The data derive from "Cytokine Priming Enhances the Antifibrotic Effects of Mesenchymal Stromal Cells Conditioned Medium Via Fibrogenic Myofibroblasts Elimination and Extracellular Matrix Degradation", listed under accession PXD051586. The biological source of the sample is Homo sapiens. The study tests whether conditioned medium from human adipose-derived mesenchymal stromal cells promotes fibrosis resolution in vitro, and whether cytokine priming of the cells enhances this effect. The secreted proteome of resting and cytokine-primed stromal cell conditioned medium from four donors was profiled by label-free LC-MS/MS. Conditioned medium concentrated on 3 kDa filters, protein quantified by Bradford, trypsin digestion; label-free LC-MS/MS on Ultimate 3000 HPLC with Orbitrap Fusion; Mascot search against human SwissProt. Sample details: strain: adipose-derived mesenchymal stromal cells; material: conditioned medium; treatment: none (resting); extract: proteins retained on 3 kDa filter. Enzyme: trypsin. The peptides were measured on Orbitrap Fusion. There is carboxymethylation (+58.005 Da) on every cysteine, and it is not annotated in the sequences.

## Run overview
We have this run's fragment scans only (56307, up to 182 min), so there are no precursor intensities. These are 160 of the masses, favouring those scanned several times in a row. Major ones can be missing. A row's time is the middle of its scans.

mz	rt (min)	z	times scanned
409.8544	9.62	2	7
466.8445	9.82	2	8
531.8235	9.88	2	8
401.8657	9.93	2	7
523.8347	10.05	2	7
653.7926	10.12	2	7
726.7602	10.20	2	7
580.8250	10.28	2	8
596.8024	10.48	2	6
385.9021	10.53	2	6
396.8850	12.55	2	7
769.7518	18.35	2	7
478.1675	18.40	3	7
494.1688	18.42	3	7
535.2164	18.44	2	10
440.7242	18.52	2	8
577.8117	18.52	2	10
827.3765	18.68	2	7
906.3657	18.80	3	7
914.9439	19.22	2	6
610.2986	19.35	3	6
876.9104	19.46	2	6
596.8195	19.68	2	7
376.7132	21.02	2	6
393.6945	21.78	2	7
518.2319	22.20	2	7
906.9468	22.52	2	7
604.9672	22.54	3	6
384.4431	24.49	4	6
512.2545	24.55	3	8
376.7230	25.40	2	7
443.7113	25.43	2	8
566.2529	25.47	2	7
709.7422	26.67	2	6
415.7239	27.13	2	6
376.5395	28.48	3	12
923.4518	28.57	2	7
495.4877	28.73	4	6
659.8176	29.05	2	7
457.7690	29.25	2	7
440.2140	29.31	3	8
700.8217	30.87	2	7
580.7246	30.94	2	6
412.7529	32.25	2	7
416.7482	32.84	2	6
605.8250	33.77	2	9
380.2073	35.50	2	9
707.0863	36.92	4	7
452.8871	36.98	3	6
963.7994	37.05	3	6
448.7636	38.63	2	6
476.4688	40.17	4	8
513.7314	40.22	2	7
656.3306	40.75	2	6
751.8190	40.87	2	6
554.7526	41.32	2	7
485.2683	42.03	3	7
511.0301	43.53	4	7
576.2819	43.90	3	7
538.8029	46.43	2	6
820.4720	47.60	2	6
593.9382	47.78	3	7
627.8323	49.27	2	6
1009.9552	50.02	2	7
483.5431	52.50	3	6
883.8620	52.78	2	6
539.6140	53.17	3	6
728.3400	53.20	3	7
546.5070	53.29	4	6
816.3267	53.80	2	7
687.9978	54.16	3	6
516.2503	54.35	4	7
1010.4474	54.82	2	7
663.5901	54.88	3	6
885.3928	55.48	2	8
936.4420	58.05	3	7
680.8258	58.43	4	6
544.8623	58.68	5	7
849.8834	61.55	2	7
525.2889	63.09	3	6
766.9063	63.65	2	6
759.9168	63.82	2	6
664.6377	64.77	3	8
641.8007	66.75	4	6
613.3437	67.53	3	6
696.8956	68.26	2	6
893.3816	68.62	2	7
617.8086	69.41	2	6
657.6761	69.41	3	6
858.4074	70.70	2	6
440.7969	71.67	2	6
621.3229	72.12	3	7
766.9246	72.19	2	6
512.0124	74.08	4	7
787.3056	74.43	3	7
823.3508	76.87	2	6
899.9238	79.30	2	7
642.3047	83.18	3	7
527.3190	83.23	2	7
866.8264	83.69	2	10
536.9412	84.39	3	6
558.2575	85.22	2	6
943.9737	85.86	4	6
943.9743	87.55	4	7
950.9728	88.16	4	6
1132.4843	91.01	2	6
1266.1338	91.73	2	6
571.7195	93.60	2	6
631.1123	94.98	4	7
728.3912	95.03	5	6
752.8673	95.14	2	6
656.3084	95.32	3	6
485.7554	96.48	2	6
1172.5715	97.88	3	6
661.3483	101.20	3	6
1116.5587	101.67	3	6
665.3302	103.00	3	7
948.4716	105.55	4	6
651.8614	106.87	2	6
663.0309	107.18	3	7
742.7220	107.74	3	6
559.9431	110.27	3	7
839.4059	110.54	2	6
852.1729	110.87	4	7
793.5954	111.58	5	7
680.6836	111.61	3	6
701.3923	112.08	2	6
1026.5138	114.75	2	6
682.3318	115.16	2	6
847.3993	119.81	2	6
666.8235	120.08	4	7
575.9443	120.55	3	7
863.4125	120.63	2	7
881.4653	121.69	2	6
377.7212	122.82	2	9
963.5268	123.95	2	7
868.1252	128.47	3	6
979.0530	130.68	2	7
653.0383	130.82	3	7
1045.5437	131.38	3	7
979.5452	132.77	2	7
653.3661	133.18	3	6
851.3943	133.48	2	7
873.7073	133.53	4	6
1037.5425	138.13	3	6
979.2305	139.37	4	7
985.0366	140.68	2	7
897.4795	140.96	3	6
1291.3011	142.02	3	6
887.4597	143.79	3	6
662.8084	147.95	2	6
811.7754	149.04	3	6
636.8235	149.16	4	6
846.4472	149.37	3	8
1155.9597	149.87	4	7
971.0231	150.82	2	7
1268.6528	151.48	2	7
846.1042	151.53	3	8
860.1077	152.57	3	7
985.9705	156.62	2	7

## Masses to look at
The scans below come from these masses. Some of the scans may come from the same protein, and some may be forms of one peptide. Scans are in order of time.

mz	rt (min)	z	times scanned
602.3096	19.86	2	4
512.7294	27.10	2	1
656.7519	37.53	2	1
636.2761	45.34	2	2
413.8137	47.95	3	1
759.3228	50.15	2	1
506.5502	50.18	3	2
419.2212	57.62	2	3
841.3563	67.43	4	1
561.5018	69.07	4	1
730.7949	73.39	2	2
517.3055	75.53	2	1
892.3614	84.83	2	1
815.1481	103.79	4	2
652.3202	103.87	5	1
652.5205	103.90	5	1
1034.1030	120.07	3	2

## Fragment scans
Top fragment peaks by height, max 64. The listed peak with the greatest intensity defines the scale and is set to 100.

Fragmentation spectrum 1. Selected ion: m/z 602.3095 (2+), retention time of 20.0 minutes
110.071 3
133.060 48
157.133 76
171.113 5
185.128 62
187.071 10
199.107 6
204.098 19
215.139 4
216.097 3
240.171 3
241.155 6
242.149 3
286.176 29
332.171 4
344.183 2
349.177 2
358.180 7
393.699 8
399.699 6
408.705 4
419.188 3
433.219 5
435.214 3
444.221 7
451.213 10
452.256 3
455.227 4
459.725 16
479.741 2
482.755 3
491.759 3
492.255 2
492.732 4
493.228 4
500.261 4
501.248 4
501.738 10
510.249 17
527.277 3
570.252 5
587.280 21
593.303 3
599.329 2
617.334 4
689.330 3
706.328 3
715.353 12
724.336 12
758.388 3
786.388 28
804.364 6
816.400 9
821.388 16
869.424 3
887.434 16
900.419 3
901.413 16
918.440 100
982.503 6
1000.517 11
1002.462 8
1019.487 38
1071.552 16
Assigned peaks: [(133.060, "y1 +N"), (204.098, "y2 +A"), (419.188, "y4 +SQ"), (587.280, "y6 +PA"), (724.336, "y7 +H"), (821.388, "y8 +P"), (918.440, "y9 +P"), (459.725, "y9++"), (1019.487, "y10 +T"), (510.249, "y10++"), (185.128, "b2 +AI"), (286.176, "b3 +T"), (617.334, "b6 +PPH"), (1000.517, "b10"), (1071.552, "b11 +A"), (187.071, "y2-NH3"), (570.252, "y6-NH3"), (706.328, "y7-H2O"), (804.364, "y8-NH3"), (901.413, "y9-NH3"), (451.213, "y9-NH3++"), (1002.462, "y10-NH3"), (501.248, "y10-H2O++"), (501.738, "y10-NH3++"), (599.329, "b6-H2O"), (982.503, "b10-H2O"), (491.759, "b10-H2O++"), (492.255, "b10-NH3++"), (527.277, "b11-H2O++"), (157.133, "a2"), (593.303, "p-H2O++"), (171.113, "internal-TP-CO"), (199.107, "internal-TP"), (215.139, "internal-IT"), (216.097, "internal-SQ"), (332.171, "internal-PPH"), (433.219, "internal-TPPH"), (455.227, "internal-PASQA"), (500.261, "internal-PPHPA"), (110.071, "immonium H")]
Candidates:
- AITPPHPASQAN (99%)

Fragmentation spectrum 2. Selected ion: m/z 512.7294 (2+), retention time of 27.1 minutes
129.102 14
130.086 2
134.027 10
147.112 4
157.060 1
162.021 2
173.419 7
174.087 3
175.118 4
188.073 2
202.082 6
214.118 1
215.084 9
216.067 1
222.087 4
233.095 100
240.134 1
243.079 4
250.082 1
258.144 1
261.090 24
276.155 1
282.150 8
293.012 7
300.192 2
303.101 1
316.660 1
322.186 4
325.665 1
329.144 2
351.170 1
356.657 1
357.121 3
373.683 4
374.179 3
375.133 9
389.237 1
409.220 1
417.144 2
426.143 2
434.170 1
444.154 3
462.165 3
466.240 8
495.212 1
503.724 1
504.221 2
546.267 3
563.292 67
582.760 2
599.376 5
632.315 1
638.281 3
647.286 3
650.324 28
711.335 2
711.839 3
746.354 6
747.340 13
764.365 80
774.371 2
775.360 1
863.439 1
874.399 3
Assigned peaks: [(175.118, "y1 +R"), (322.186, "y2 +F"), (409.220, "y3 +S"), (466.240, "y4 +G"), (563.292, "y5 +P"), (282.150, "y5++"), (650.324, "y6 +S"), (325.665, "y6++"), (764.365, "y7 +N"), (863.439, "y8 +V"), (261.090, "b2 +CV"), (375.133, "b3 +N"), (462.165, "b4 +S"), (546.267, "y5-NH3"), (632.315, "y6-H2O"), (316.660, "y6-H2O++"), (746.354, "y7-H2O"), (747.340, "y7-NH3"), (373.683, "y7-H2O++"), (243.079, "b2-H2O"), (357.121, "b3-H2O"), (444.154, "b4-H2O"), (134.027, "a1"), (233.095, "a2"), (434.170, "a4"), (503.724, "p-H2O++"), (504.221, "p-NH3++"), (174.087, "internal-NS-CO"), (202.082, "internal-NS"), (214.118, "internal-VN"), (329.144, "internal-SPGS")]
Candidates:
- CVNSPGSFR (99%)

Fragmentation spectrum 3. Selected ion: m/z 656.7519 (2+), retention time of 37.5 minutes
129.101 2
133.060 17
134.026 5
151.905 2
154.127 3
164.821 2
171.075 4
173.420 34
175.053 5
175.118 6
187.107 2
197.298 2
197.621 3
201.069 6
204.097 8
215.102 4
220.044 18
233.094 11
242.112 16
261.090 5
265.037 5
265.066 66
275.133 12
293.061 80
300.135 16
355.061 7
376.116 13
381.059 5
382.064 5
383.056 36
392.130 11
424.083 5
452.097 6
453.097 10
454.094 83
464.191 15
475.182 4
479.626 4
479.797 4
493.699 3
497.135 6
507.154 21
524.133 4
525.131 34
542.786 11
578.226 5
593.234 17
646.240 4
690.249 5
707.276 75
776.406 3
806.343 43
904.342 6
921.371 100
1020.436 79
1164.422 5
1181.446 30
Assigned peaks: [(175.118, "y1 +R"), (464.191, "y3 +CQ"), (593.234, "y4 +E"), (707.276, "y5 +N"), (806.343, "y6 +V"), (921.371, "y7 +D"), (1020.436, "y8 +V"), (1181.446, "y9 +C"), (293.061, "b2 +MC"), (392.130, "b3 +V"), (507.154, "b4 +D"), (690.249, "y5-NH3"), (904.342, "y7-NH3"), (1164.422, "y9-NH3"), (265.066, "a2"), (187.107, "internal-VD-CO"), (215.102, "internal-VD"), (233.094, "internal-CV-CO"), (261.090, "internal-CV"), (376.116, "internal-CVD"), (475.182, "internal-CVDV")]
Candidates:
- MCVDVNECQR (99%)

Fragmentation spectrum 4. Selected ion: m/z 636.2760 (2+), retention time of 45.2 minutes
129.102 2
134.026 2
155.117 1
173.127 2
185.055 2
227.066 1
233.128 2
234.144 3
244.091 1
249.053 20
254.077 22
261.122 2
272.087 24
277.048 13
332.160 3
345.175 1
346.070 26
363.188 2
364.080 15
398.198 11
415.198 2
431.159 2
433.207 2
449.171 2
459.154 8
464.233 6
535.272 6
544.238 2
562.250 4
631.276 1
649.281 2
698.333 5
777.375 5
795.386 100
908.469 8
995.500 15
Assigned peaks: [(234.144, "y2 +SK"), (363.188, "y3 +E"), (464.233, "y4 +T"), (535.272, "y5 +A"), (698.333, "y6 +Y"), (795.386, "y7 +P"), (398.198, "y7++"), (908.469, "y8 +L"), (995.500, "y9 +S"), (277.048, "b2 +DC"), (364.080, "b3 +S"), (129.102, "y1-H2O"), (345.175, "y3-H2O"), (777.375, "y7-H2O"), (346.070, "b3-H2O"), (459.154, "b4-H2O"), (249.053, "a2"), (233.128, "internal-PY-CO"), (261.122, "internal-PY"), (332.160, "internal-PYA"), (433.207, "internal-PYAT"), (562.250, "internal-PYATE"), (649.281, "internal-PYATES")]
Candidates:
- DCSLPYATESK (99%)

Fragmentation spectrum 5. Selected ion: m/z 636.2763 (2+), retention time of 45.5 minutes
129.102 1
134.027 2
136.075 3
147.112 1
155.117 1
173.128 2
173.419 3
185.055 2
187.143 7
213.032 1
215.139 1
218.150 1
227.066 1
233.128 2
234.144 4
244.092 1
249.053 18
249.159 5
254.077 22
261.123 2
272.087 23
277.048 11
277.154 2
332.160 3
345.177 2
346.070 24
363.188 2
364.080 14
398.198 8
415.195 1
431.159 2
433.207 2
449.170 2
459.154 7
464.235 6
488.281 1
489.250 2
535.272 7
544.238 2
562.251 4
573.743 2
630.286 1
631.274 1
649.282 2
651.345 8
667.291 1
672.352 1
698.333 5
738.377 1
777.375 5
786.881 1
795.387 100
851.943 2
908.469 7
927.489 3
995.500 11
Same precursor as scan 4 and at about the same time. The peaks in common include that scan's y3, y4, y5, y6, y7, y7++, y8 and y9.
Assigned peaks: [(147.112, "y1 +K"), (234.144, "y2 +S"), (363.188, "y3 +E"), (464.235, "y4 +T"), (535.272, "y5 +A"), (698.333, "y6 +Y"), (795.387, "y7 +P"), (398.198, "y7++"), (908.469, "y8 +L"), (995.500, "y9 +S"), (277.048, "b2 +DC"), (364.080, "b3 +S"), (129.102, "y1-H2O"), (345.177, "y3-H2O"), (777.375, "y7-H2O"), (489.250, "y9-H2O++"), (346.070, "b3-H2O"), (459.154, "b4-H2O"), (249.053, "a2"), (233.128, "internal-PY-CO"), (261.123, "internal-PY"), (332.160, "internal-PYA"), (433.207, "internal-PYAT"), (562.251, "internal-PYATE"), (649.282, "internal-PYATES"), (136.075, "immonium Y")]
Candidates:
- DCSLPYATESK (99%)

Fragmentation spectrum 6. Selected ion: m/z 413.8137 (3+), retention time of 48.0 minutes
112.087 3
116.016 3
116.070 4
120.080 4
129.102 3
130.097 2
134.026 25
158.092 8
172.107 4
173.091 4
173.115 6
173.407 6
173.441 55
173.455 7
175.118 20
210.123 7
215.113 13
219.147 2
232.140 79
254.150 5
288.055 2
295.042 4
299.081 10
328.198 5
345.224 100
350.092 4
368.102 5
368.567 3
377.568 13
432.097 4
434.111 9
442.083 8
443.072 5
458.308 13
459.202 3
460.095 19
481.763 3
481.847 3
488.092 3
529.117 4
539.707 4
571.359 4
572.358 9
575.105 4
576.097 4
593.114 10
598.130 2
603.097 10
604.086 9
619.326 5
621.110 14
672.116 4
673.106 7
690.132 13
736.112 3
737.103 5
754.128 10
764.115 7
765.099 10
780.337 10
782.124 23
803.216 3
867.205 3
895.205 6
Assigned peaks: [(175.118, "y1 +R"), (232.140, "y2 +G"), (345.224, "y3 +L"), (173.115, "y3++"), (458.308, "y4 +L"), (619.326, "y5 +C"), (780.337, "y6 +C"), (459.202, "y7++ +H"), (539.707, "y8++ +C"), (460.095, "b3 +CCH"), (621.110, "b4 +C"), (782.124, "b5 +C"), (895.205, "b6 +L"), (158.092, "y1-NH3"), (215.113, "y2-NH3"), (328.198, "y3-NH3"), (442.083, "b3-H2O"), (603.097, "b4-H2O"), (764.115, "b5-H2O"), (134.026, "a1"), (295.042, "a2"), (432.097, "a3"), (593.114, "a4"), (754.128, "a5"), (299.081, "internal-CH"), (112.087, "immonium R-NH3")]
Candidates:
- CCHCCLLGR (99%)

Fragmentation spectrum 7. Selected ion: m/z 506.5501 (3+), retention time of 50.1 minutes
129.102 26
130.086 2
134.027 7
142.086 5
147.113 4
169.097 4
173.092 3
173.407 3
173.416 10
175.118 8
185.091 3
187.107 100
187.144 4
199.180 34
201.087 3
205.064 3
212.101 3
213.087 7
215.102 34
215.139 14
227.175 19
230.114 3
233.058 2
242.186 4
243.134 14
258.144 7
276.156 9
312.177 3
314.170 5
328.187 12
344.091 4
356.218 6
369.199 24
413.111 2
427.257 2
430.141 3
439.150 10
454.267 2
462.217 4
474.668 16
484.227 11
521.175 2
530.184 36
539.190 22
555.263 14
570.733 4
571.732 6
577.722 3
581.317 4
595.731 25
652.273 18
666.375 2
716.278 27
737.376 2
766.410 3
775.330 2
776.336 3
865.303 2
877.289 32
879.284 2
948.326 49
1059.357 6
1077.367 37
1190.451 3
Assigned peaks: [(175.118, "y1 +R"), (312.177, "y2 +H"), (369.199, "y3 +G"), (484.227, "y4 +D"), (555.263, "y5 +A"), (716.278, "y6 +C"), (877.289, "y7 +C"), (439.150, "y7++"), (948.326, "y8 +A"), (474.668, "y8++"), (1077.367, "y9 +E"), (539.190, "y9++"), (1190.451, "y10 +L"), (595.731, "y10++"), (652.273, "y11++ +L"), (215.102, "b2 +DV"), (328.187, "b3 +L"), (430.141, "y7-H2O++"), (1059.357, "y9-H2O"), (530.184, "y9-H2O++"), (187.107, "a2"), (173.092, "internal-EA-CO"), (199.180, "internal-LL-CO"), (201.087, "internal-EA"), (205.064, "internal-AC-CO"), (215.139, "internal-LE-CO"), (227.175, "internal-LL"), (233.058, "internal-AC"), (243.134, "internal-LE"), (314.170, "internal-LEA"), (356.218, "internal-LLE"), (427.257, "internal-LLEA")]
Candidates:
- DVLLEACCADGHR (99%)

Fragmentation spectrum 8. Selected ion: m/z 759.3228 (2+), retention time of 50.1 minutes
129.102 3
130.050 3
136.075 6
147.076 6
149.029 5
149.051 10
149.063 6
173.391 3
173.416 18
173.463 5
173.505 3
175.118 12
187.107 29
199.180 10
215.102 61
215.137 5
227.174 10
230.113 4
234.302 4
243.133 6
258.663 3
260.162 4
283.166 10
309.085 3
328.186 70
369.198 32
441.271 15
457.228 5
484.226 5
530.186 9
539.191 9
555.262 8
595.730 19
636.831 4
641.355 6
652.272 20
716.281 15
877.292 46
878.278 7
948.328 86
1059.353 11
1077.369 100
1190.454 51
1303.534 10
The same neutral mass as scan 7, in a different charge state and at about the same time. Shared peaks include scan 7's y6, y7, y8, y9, y9++, y10, y10++ and y11++.
Assigned peaks: [(175.118, "y1 +R"), (369.198, "y3 +GH"), (484.226, "y4 +D"), (555.262, "y5 +A"), (716.281, "y6 +C"), (877.292, "y7 +C"), (948.328, "y8 +A"), (1077.369, "y9 +E"), (539.191, "y9++"), (1190.454, "y10 +L"), (595.730, "y10++"), (1303.534, "y11 +L"), (652.272, "y11++"), (215.102, "b2 +DV"), (328.186, "b3 +L"), (441.271, "b4 +L"), (641.355, "b6 +EA"), (1059.353, "y9-H2O"), (530.186, "y9-H2O++"), (187.107, "a2"), (199.180, "internal-LL-CO"), (215.137, "internal-LE-CO"), (227.174, "internal-LL"), (243.133, "internal-LE")]
Candidates:
- DVLLEACCADGHR (99%)

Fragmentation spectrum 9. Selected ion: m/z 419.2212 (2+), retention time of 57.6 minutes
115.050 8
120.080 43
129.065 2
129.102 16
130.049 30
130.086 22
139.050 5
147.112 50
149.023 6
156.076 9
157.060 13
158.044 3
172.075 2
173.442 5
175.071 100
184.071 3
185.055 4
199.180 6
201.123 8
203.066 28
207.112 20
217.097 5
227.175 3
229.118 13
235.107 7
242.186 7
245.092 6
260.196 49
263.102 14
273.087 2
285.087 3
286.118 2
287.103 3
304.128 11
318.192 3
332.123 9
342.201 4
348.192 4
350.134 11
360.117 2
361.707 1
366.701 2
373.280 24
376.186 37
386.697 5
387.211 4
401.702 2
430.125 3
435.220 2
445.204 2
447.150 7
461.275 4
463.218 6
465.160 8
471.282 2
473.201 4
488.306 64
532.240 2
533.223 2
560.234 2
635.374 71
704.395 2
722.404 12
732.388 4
Assigned peaks: [(147.112, "y1 +K"), (260.196, "y2 +I"), (373.280, "y3 +I"), (488.306, "y4 +D"), (635.374, "y5 +F"), (318.192, "y5++"), (722.404, "y6 +S"), (361.707, "y6++"), (203.066, "b2 +DS"), (350.134, "b3 +F"), (465.160, "b4 +D"), (129.102, "y1-H2O"), (130.086, "y1-NH3"), (242.186, "y2-H2O"), (471.282, "y4-NH3"), (704.395, "y6-H2O"), (185.055, "b2-H2O"), (332.123, "b3-H2O"), (447.150, "b4-H2O"), (560.234, "b5-H2O"), (175.071, "a2"), (199.180, "internal-II-CO"), (201.123, "internal-DI-CO"), (207.112, "internal-SF-CO"), (217.097, "internal-SF-H2O"), (227.175, "internal-II"), (229.118, "internal-DI"), (235.107, "internal-SF"), (263.102, "internal-FD"), (342.201, "internal-DII"), (376.186, "internal-FDI"), (463.218, "internal-SFDI"), (120.080, "immonium F")]
Candidates:
- DSFDIIK (99%)

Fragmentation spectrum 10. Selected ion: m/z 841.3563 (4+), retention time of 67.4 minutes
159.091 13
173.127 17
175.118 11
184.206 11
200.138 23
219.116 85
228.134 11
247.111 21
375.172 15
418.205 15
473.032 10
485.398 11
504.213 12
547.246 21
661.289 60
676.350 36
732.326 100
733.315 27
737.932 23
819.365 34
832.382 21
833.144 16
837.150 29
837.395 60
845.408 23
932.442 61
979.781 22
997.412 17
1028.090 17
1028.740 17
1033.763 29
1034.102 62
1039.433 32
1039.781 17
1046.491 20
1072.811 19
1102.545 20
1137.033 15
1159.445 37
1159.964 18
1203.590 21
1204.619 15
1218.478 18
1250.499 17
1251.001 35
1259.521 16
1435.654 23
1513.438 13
Assigned peaks: [(175.118, "y1 +R"), (418.205, "y3 +QD"), (547.246, "y4 +E"), (661.289, "y5 +N"), (732.326, "y6 +A"), (845.408, "y7 +L"), (932.442, "y8 +S"), (1102.545, "y10 +GI"), (1203.590, "y11 +T"), (1435.654, "y13 +CA"), (1039.433, "y26+++"), (247.111, "b2 +M[+15.9949]V"), (375.172, "b3 +Q"), (504.213, "b4 +E"), (1159.445, "b19++"), (1250.499, "b21-H2O++"), (1251.001, "b21-NH3++"), (219.116, "a2"), (200.138, "internal-VQ-CO"), (228.134, "internal-VQ")]
Candidates:
- M[+15.9949]VQEQCCHSQLEELHCATGISLANEQDR (99%)

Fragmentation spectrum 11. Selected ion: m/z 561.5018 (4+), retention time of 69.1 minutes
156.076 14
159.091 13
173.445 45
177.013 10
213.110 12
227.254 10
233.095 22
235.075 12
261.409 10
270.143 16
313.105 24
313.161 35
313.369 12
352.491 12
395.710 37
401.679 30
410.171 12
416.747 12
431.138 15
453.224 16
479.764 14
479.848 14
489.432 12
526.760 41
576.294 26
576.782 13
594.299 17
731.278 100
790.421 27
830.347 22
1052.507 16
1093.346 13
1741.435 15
Assigned peaks: [(156.076, "y1 +H"), (594.299, "y5"), (790.421, "y7 +PV"), (395.710, "y7++"), (453.224, "y8++ +D"), (1052.507, "y9 +F"), (526.760, "y9++"), (576.294, "y10++ +V"), (731.278, "b6"), (830.347, "b7 +V")]
Candidates:
- SCRPNDVTCVFDPVHTISH (90%)

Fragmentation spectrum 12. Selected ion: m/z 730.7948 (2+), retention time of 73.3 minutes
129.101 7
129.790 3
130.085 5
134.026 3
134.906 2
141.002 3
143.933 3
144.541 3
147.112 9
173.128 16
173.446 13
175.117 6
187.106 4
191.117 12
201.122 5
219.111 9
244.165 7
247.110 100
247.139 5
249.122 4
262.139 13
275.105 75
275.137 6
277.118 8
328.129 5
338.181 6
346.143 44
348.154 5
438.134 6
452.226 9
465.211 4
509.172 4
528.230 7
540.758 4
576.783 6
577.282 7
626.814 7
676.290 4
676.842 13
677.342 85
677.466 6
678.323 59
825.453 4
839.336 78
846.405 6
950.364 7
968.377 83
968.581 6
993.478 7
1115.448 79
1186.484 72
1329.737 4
Assigned peaks: [(175.117, "y1 +R"), (338.181, "y2 +Y"), (452.226, "y3 +N"), (678.323, "y5 +PE"), (839.336, "y6 +C"), (968.377, "y7 +E"), (1115.448, "y8 +F"), (1186.484, "y9 +A"), (275.105, "b2 +CL"), (346.143, "b3 +A"), (950.364, "y7-H2O"), (328.129, "b3-H2O"), (134.026, "a1"), (247.110, "a2"), (191.117, "internal-AF-CO"), (219.111, "internal-AF"), (249.122, "internal-FE-CO"), (277.118, "internal-FE"), (348.154, "internal-AFE"), (438.134, "internal-FEC"), (509.172, "internal-AFEC")]
Candidates:
- CLAFECPENYR (99%)

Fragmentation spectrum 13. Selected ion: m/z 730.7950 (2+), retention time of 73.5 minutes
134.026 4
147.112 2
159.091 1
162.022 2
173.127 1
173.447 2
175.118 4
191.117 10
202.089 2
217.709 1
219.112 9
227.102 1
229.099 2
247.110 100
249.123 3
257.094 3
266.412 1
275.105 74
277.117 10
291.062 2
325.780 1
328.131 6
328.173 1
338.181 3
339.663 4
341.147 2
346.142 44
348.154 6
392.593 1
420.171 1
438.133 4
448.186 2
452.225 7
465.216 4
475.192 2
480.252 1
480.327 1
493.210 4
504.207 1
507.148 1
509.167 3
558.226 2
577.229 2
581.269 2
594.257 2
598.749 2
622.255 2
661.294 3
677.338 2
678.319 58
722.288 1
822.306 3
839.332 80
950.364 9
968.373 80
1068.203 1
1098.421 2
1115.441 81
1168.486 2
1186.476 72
Same precursor as scan 12 and at about the same time. Recurring here: scan 12's y1, y2, y3, y5, y6, y7, y8 and y9.
Assigned peaks: [(175.118, "y1 +R"), (338.181, "y2 +Y"), (452.225, "y3 +N"), (581.269, "y4 +E"), (678.319, "y5 +P"), (339.663, "y5++"), (839.332, "y6 +C"), (420.171, "y6++"), (968.373, "y7 +E"), (1115.441, "y8 +F"), (558.226, "y8++"), (1186.476, "y9 +A"), (275.105, "b2 +CL"), (346.142, "b3 +A"), (493.210, "b4 +F"), (622.255, "b5 +E"), (661.294, "y5-NH3"), (822.306, "y6-NH3"), (950.364, "y7-H2O"), (1098.421, "y8-NH3"), (257.094, "b2-H2O"), (328.131, "b3-H2O"), (134.026, "a1"), (247.110, "a2"), (465.216, "a4"), (594.257, "a5"), (722.288, "p-NH3++"), (191.117, "internal-AF-CO"), (219.112, "internal-AF"), (227.102, "internal-PE"), (249.123, "internal-FE-CO"), (277.117, "internal-FE"), (291.062, "internal-EC"), (341.147, "internal-PEN"), (348.154, "internal-AFE"), (438.133, "internal-FEC"), (504.207, "internal-PENY"), (509.167, "internal-AFEC")]
Candidates:
- CLAFECPENYR (99%)

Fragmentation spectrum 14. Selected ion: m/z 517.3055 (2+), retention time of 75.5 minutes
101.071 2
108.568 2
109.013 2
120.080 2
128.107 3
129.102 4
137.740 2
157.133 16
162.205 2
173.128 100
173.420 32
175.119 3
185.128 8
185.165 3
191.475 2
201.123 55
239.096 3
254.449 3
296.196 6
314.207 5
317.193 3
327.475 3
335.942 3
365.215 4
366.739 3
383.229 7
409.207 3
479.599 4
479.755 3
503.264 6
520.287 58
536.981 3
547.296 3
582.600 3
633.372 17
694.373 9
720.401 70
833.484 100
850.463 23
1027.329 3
Assigned peaks: [(175.119, "y1 +R"), (520.287, "y4 +PTF"), (633.372, "y5 +L"), (317.193, "y5++"), (720.401, "y6 +S"), (833.484, "y7 +I"), (201.123, "b2 +TV"), (314.207, "b3 +I"), (503.264, "y4-NH3"), (296.196, "b3-H2O"), (383.229, "b4-H2O"), (173.128, "a2"), (120.080, "immonium F")]
Candidates:
- TVISLPTFR (99%)

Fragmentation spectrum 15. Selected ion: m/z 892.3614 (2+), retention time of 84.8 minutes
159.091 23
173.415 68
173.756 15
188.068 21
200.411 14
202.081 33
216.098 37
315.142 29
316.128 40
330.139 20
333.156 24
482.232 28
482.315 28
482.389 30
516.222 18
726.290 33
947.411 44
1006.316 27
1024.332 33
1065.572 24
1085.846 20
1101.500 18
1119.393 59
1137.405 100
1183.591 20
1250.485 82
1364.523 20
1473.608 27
Assigned peaks: no ion series assigned
Candidates: none found

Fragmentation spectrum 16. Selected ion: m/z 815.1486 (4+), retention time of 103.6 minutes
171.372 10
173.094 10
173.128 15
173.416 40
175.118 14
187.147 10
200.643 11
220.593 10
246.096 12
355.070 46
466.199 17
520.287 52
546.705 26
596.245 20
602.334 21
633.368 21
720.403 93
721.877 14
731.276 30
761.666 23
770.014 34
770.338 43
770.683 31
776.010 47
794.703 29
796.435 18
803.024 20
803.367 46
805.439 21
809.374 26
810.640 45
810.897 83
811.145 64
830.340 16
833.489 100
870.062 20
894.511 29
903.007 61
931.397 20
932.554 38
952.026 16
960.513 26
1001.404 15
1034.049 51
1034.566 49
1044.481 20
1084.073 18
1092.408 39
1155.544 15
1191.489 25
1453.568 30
Relative to scan 11, the neutral mass is about 1014.59 Da heavier. The peaks in common include that scan's b6 and b7. Shifted by that mass, divided by the ion's charge: that scan's y7++ to 903.007 (y16++ here), y8++ to 960.513 (y17++ here), y9++ to 1034.049 (y18++ here).
Assigned peaks: [(175.118, "y1 +R"), (520.287, "y4 +PTF"), (633.368, "y5 +L"), (720.403, "y6 +S"), (833.489, "y7 +I"), (932.554, "y8 +V"), (903.007, "y16++"), (602.334, "y16+++"), (960.513, "y17++ +D"), (1034.049, "y18++ +F"), (731.276, "b6"), (830.340, "b7 +V"), (931.397, "b8 +T"), (466.199, "b8++"), (1092.408, "b9 +C"), (546.705, "b9++"), (1191.489, "b10 +V"), (596.245, "b10++"), (1453.568, "b12 +FD"), (776.010, "b20+++"), (796.435, "y14-NH3++"), (810.640, "p-H2O++++"), (810.897, "p-NH3++++"), (811.145, "p-NH3++++ iso1")]
Candidates:
- SCRPNDVTCVFDPVHTISHTVISLPTFR (99%)

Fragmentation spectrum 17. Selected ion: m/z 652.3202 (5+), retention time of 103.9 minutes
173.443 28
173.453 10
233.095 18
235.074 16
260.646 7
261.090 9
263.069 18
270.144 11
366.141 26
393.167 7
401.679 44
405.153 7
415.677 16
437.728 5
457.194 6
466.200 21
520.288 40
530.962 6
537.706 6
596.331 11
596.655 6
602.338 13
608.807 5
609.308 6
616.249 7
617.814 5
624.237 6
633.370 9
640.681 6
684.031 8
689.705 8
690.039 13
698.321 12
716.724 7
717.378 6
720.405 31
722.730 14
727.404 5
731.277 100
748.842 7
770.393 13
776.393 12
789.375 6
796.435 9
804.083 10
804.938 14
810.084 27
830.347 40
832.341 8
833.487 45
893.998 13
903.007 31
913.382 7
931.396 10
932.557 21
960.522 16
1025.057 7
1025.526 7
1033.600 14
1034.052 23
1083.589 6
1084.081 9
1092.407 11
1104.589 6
Same neutral mass as scan 16, at another charge and at about the same time. Shared peaks include scan 16's y5, y6, y7, y8, y16++, y16+++, y17++ and y18++.
Assigned peaks: [(520.288, "y4"), (260.646, "y4++"), (633.370, "y5 +L"), (720.405, "y6 +S"), (833.487, "y7 +I"), (932.557, "y8 +V"), (1033.600, "y9 +T"), (804.938, "y14++"), (903.007, "y16++ +PV"), (602.338, "y16+++"), (960.522, "y17++ +D"), (640.681, "y17+++"), (1034.052, "y18++ +F"), (689.705, "y18+++"), (1083.589, "y19++ +V"), (722.730, "y19+++"), (776.393, "y20+++ +C"), (810.084, "y21+++ +T"), (405.153, "b3 +SCR"), (616.249, "b5 +PN"), (731.277, "b6 +D"), (366.141, "b6++"), (830.347, "b7 +V"), (415.677, "b7++"), (931.396, "b8 +T"), (466.200, "b8++"), (1092.407, "b9 +C"), (727.404, "y13-H2O++"), (796.435, "y14-NH3++"), (893.998, "y16-H2O++"), (1025.057, "y18-H2O++"), (913.382, "b8-H2O"), (457.194, "b8-H2O++"), (537.706, "b9-H2O++"), (233.095, "internal-CV-CO"), (235.074, "internal-TC-CO"), (261.090, "internal-CV"), (263.069, "internal-TC"), (690.039, "y18+++ iso1"), (1084.081, "y19++ iso1")]
Candidates:
- SCRPNDVTCVFDPVHTISHTVISLPTFR (99%)

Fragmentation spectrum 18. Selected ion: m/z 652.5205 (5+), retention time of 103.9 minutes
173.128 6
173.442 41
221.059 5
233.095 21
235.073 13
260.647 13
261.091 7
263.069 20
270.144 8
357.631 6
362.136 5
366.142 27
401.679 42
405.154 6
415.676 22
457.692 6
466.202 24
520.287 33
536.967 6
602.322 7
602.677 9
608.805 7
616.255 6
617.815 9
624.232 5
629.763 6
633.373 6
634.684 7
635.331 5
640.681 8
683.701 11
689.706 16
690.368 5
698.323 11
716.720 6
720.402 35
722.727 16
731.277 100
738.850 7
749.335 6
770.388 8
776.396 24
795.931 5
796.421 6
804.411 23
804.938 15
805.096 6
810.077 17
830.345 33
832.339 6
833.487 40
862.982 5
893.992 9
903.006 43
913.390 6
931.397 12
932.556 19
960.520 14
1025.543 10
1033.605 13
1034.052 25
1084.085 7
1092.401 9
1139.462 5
Assigned peaks: [(520.287, "y4"), (260.647, "y4++"), (633.373, "y5 +L"), (720.402, "y6 +S"), (833.487, "y7 +I"), (932.556, "y8 +V"), (1033.605, "y9 +T"), (804.938, "y14++"), (536.967, "y14+++"), (903.006, "y16++ +PV"), (960.520, "y17++ +D"), (640.681, "y17+++"), (1034.052, "y18++ +F"), (689.706, "y18+++"), (722.727, "y19+++ +V"), (776.396, "y20+++ +C"), (810.077, "y21+++ +T"), (405.154, "b3 +SCR"), (616.255, "b5 +PN"), (731.277, "b6 +D"), (366.142, "b6++"), (830.345, "b7 +V"), (415.676, "b7++"), (931.397, "b8 +T"), (466.202, "b8++"), (1092.401, "b9 +C"), (893.992, "y16-H2O++"), (1025.543, "y18-NH3++"), (357.631, "b6-NH3++"), (913.390, "b8-H2O"), (221.059, "a2"), (233.095, "internal-CV-CO"), (235.073, "internal-TC-CO"), (261.091, "internal-CV"), (263.069, "internal-TC"), (362.136, "internal-VTC")]
Candidates:
- SCRPNDVTCVFDPVHTISHTVISLPTFR as its M+1 isotope (99%)

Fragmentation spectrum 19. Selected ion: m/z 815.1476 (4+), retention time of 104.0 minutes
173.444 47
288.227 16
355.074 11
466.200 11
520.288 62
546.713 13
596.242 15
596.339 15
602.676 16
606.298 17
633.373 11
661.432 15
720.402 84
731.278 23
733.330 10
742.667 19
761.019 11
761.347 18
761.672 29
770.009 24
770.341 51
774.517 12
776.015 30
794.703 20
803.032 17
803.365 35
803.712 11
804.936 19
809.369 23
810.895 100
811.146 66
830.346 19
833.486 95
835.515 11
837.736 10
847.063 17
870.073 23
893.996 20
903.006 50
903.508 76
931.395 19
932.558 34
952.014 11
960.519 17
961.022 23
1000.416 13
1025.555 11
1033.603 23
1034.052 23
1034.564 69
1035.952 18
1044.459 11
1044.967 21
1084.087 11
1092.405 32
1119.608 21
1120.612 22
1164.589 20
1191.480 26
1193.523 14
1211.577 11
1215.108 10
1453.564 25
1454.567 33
Same neutral mass as scan 17, in a different charge state and at about the same time. Recurring here: that scan's y5, y6, y7, y8, y9, y16++, y17++ and y18++.
Assigned peaks: [(520.288, "y4"), (633.373, "y5 +L"), (720.402, "y6 +S"), (833.486, "y7 +I"), (932.558, "y8 +V"), (1033.603, "y9 +T"), (903.006, "y16++"), (960.519, "y17++ +D"), (1034.052, "y18++ +F"), (731.278, "b6"), (830.346, "b7 +V"), (931.395, "b8 +T"), (466.200, "b8++"), (1092.405, "b9 +C"), (546.713, "b9++"), (1191.480, "b10 +V"), (596.242, "b10++"), (1453.564, "b12 +FD"), (1044.459, "b18++"), (776.015, "b20+++ +HT"), (893.996, "y16-H2O++"), (952.014, "y17-NH3++"), (1035.952, "b18-NH3++"), (810.895, "p-NH3++++"), (811.146, "p-NH3++++ iso1"), (903.508, "y16++ iso1"), (961.022, "y17++ iso1"), (1044.967, "b18++ iso1"), (1454.567, "b12 iso1")]
Candidates:
- SCRPNDVTCVFDPVHTISHTVISLPTFR (99%)

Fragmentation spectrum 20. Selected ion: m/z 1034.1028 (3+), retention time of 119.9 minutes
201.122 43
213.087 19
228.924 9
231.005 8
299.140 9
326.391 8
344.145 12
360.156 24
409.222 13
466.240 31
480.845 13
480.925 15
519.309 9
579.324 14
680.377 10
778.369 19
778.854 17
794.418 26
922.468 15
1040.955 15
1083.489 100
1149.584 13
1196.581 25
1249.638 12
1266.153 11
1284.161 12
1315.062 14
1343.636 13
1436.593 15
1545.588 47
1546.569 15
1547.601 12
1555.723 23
Assigned peaks: [(409.222, "y3 +SFR"), (466.240, "y4 +G"), (579.324, "y5 +L"), (680.377, "y6 +T"), (794.418, "y7 +N"), (922.468, "y8 +Q"), (1083.489, "y9 +C"), (1196.581, "y10 +I"), (1343.636, "y11 +F"), (1555.723, "y13 +PD"), (778.369, "y13++"), (1040.955, "y17++"), (1436.593, "y24++"), (344.145, "b3 +DID"), (1545.588, "b13"), (201.122, "a2"), (213.087, "internal-PD"), (360.156, "internal-PDF")]
Candidates:
- DIDECESGIHNCLPDFICQNTLGSFR (99%)

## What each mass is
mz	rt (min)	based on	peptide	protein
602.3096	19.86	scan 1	AITPPHPASQAN	FBLN1
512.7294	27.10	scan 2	CVNSPGSFR	FBLN1
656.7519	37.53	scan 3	MCVDVNECQR	FBLN1
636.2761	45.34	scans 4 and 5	DCSLPYATESK	FBLN1
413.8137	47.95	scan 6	CCHCCLLGR	FBLN1
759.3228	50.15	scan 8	DVLLEACCADGHR	FBLN1
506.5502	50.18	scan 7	DVLLEACCADGHR	FBLN1
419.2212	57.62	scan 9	DSFDIIK	FBLN1
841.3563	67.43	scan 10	M[+15.9949]VQEQCCHSQLEELHCATGISLANEQDR	FBLN1
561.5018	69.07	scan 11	SCRPNDVTCVFDPVHTISH	FBLN1
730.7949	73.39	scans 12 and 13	CLAFECPENYR	FBLN1
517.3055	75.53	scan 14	TVISLPTFR	FBLN1
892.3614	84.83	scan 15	unknown	-
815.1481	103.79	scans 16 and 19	SCRPNDVTCVFDPVHTISHTVISLPTFR	FBLN1
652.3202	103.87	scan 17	SCRPNDVTCVFDPVHTISHTVISLPTFR	FBLN1
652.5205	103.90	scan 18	SCRPNDVTCVFDPVHTISHTVISLPTFR as its M+1 isotope	FBLN1
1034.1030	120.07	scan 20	DIDECESGIHNCLPDFICQNTLGSFR	FBLN1

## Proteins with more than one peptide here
- Scans 1, 2, 3, 4, 5, 6, 7, 8, 9, 10, 11, 12, 13, 14, 16, 17, 18, 19 and 20: 13 peptides of Fibulin-1 (FBLN1, P23142). These scans cover residues 30-42, 49-59, 63-90, 109-117, 262-287, 373-381, 396-405, 551-561, 580-607, 620-631 and 643-649 of its 703 residues.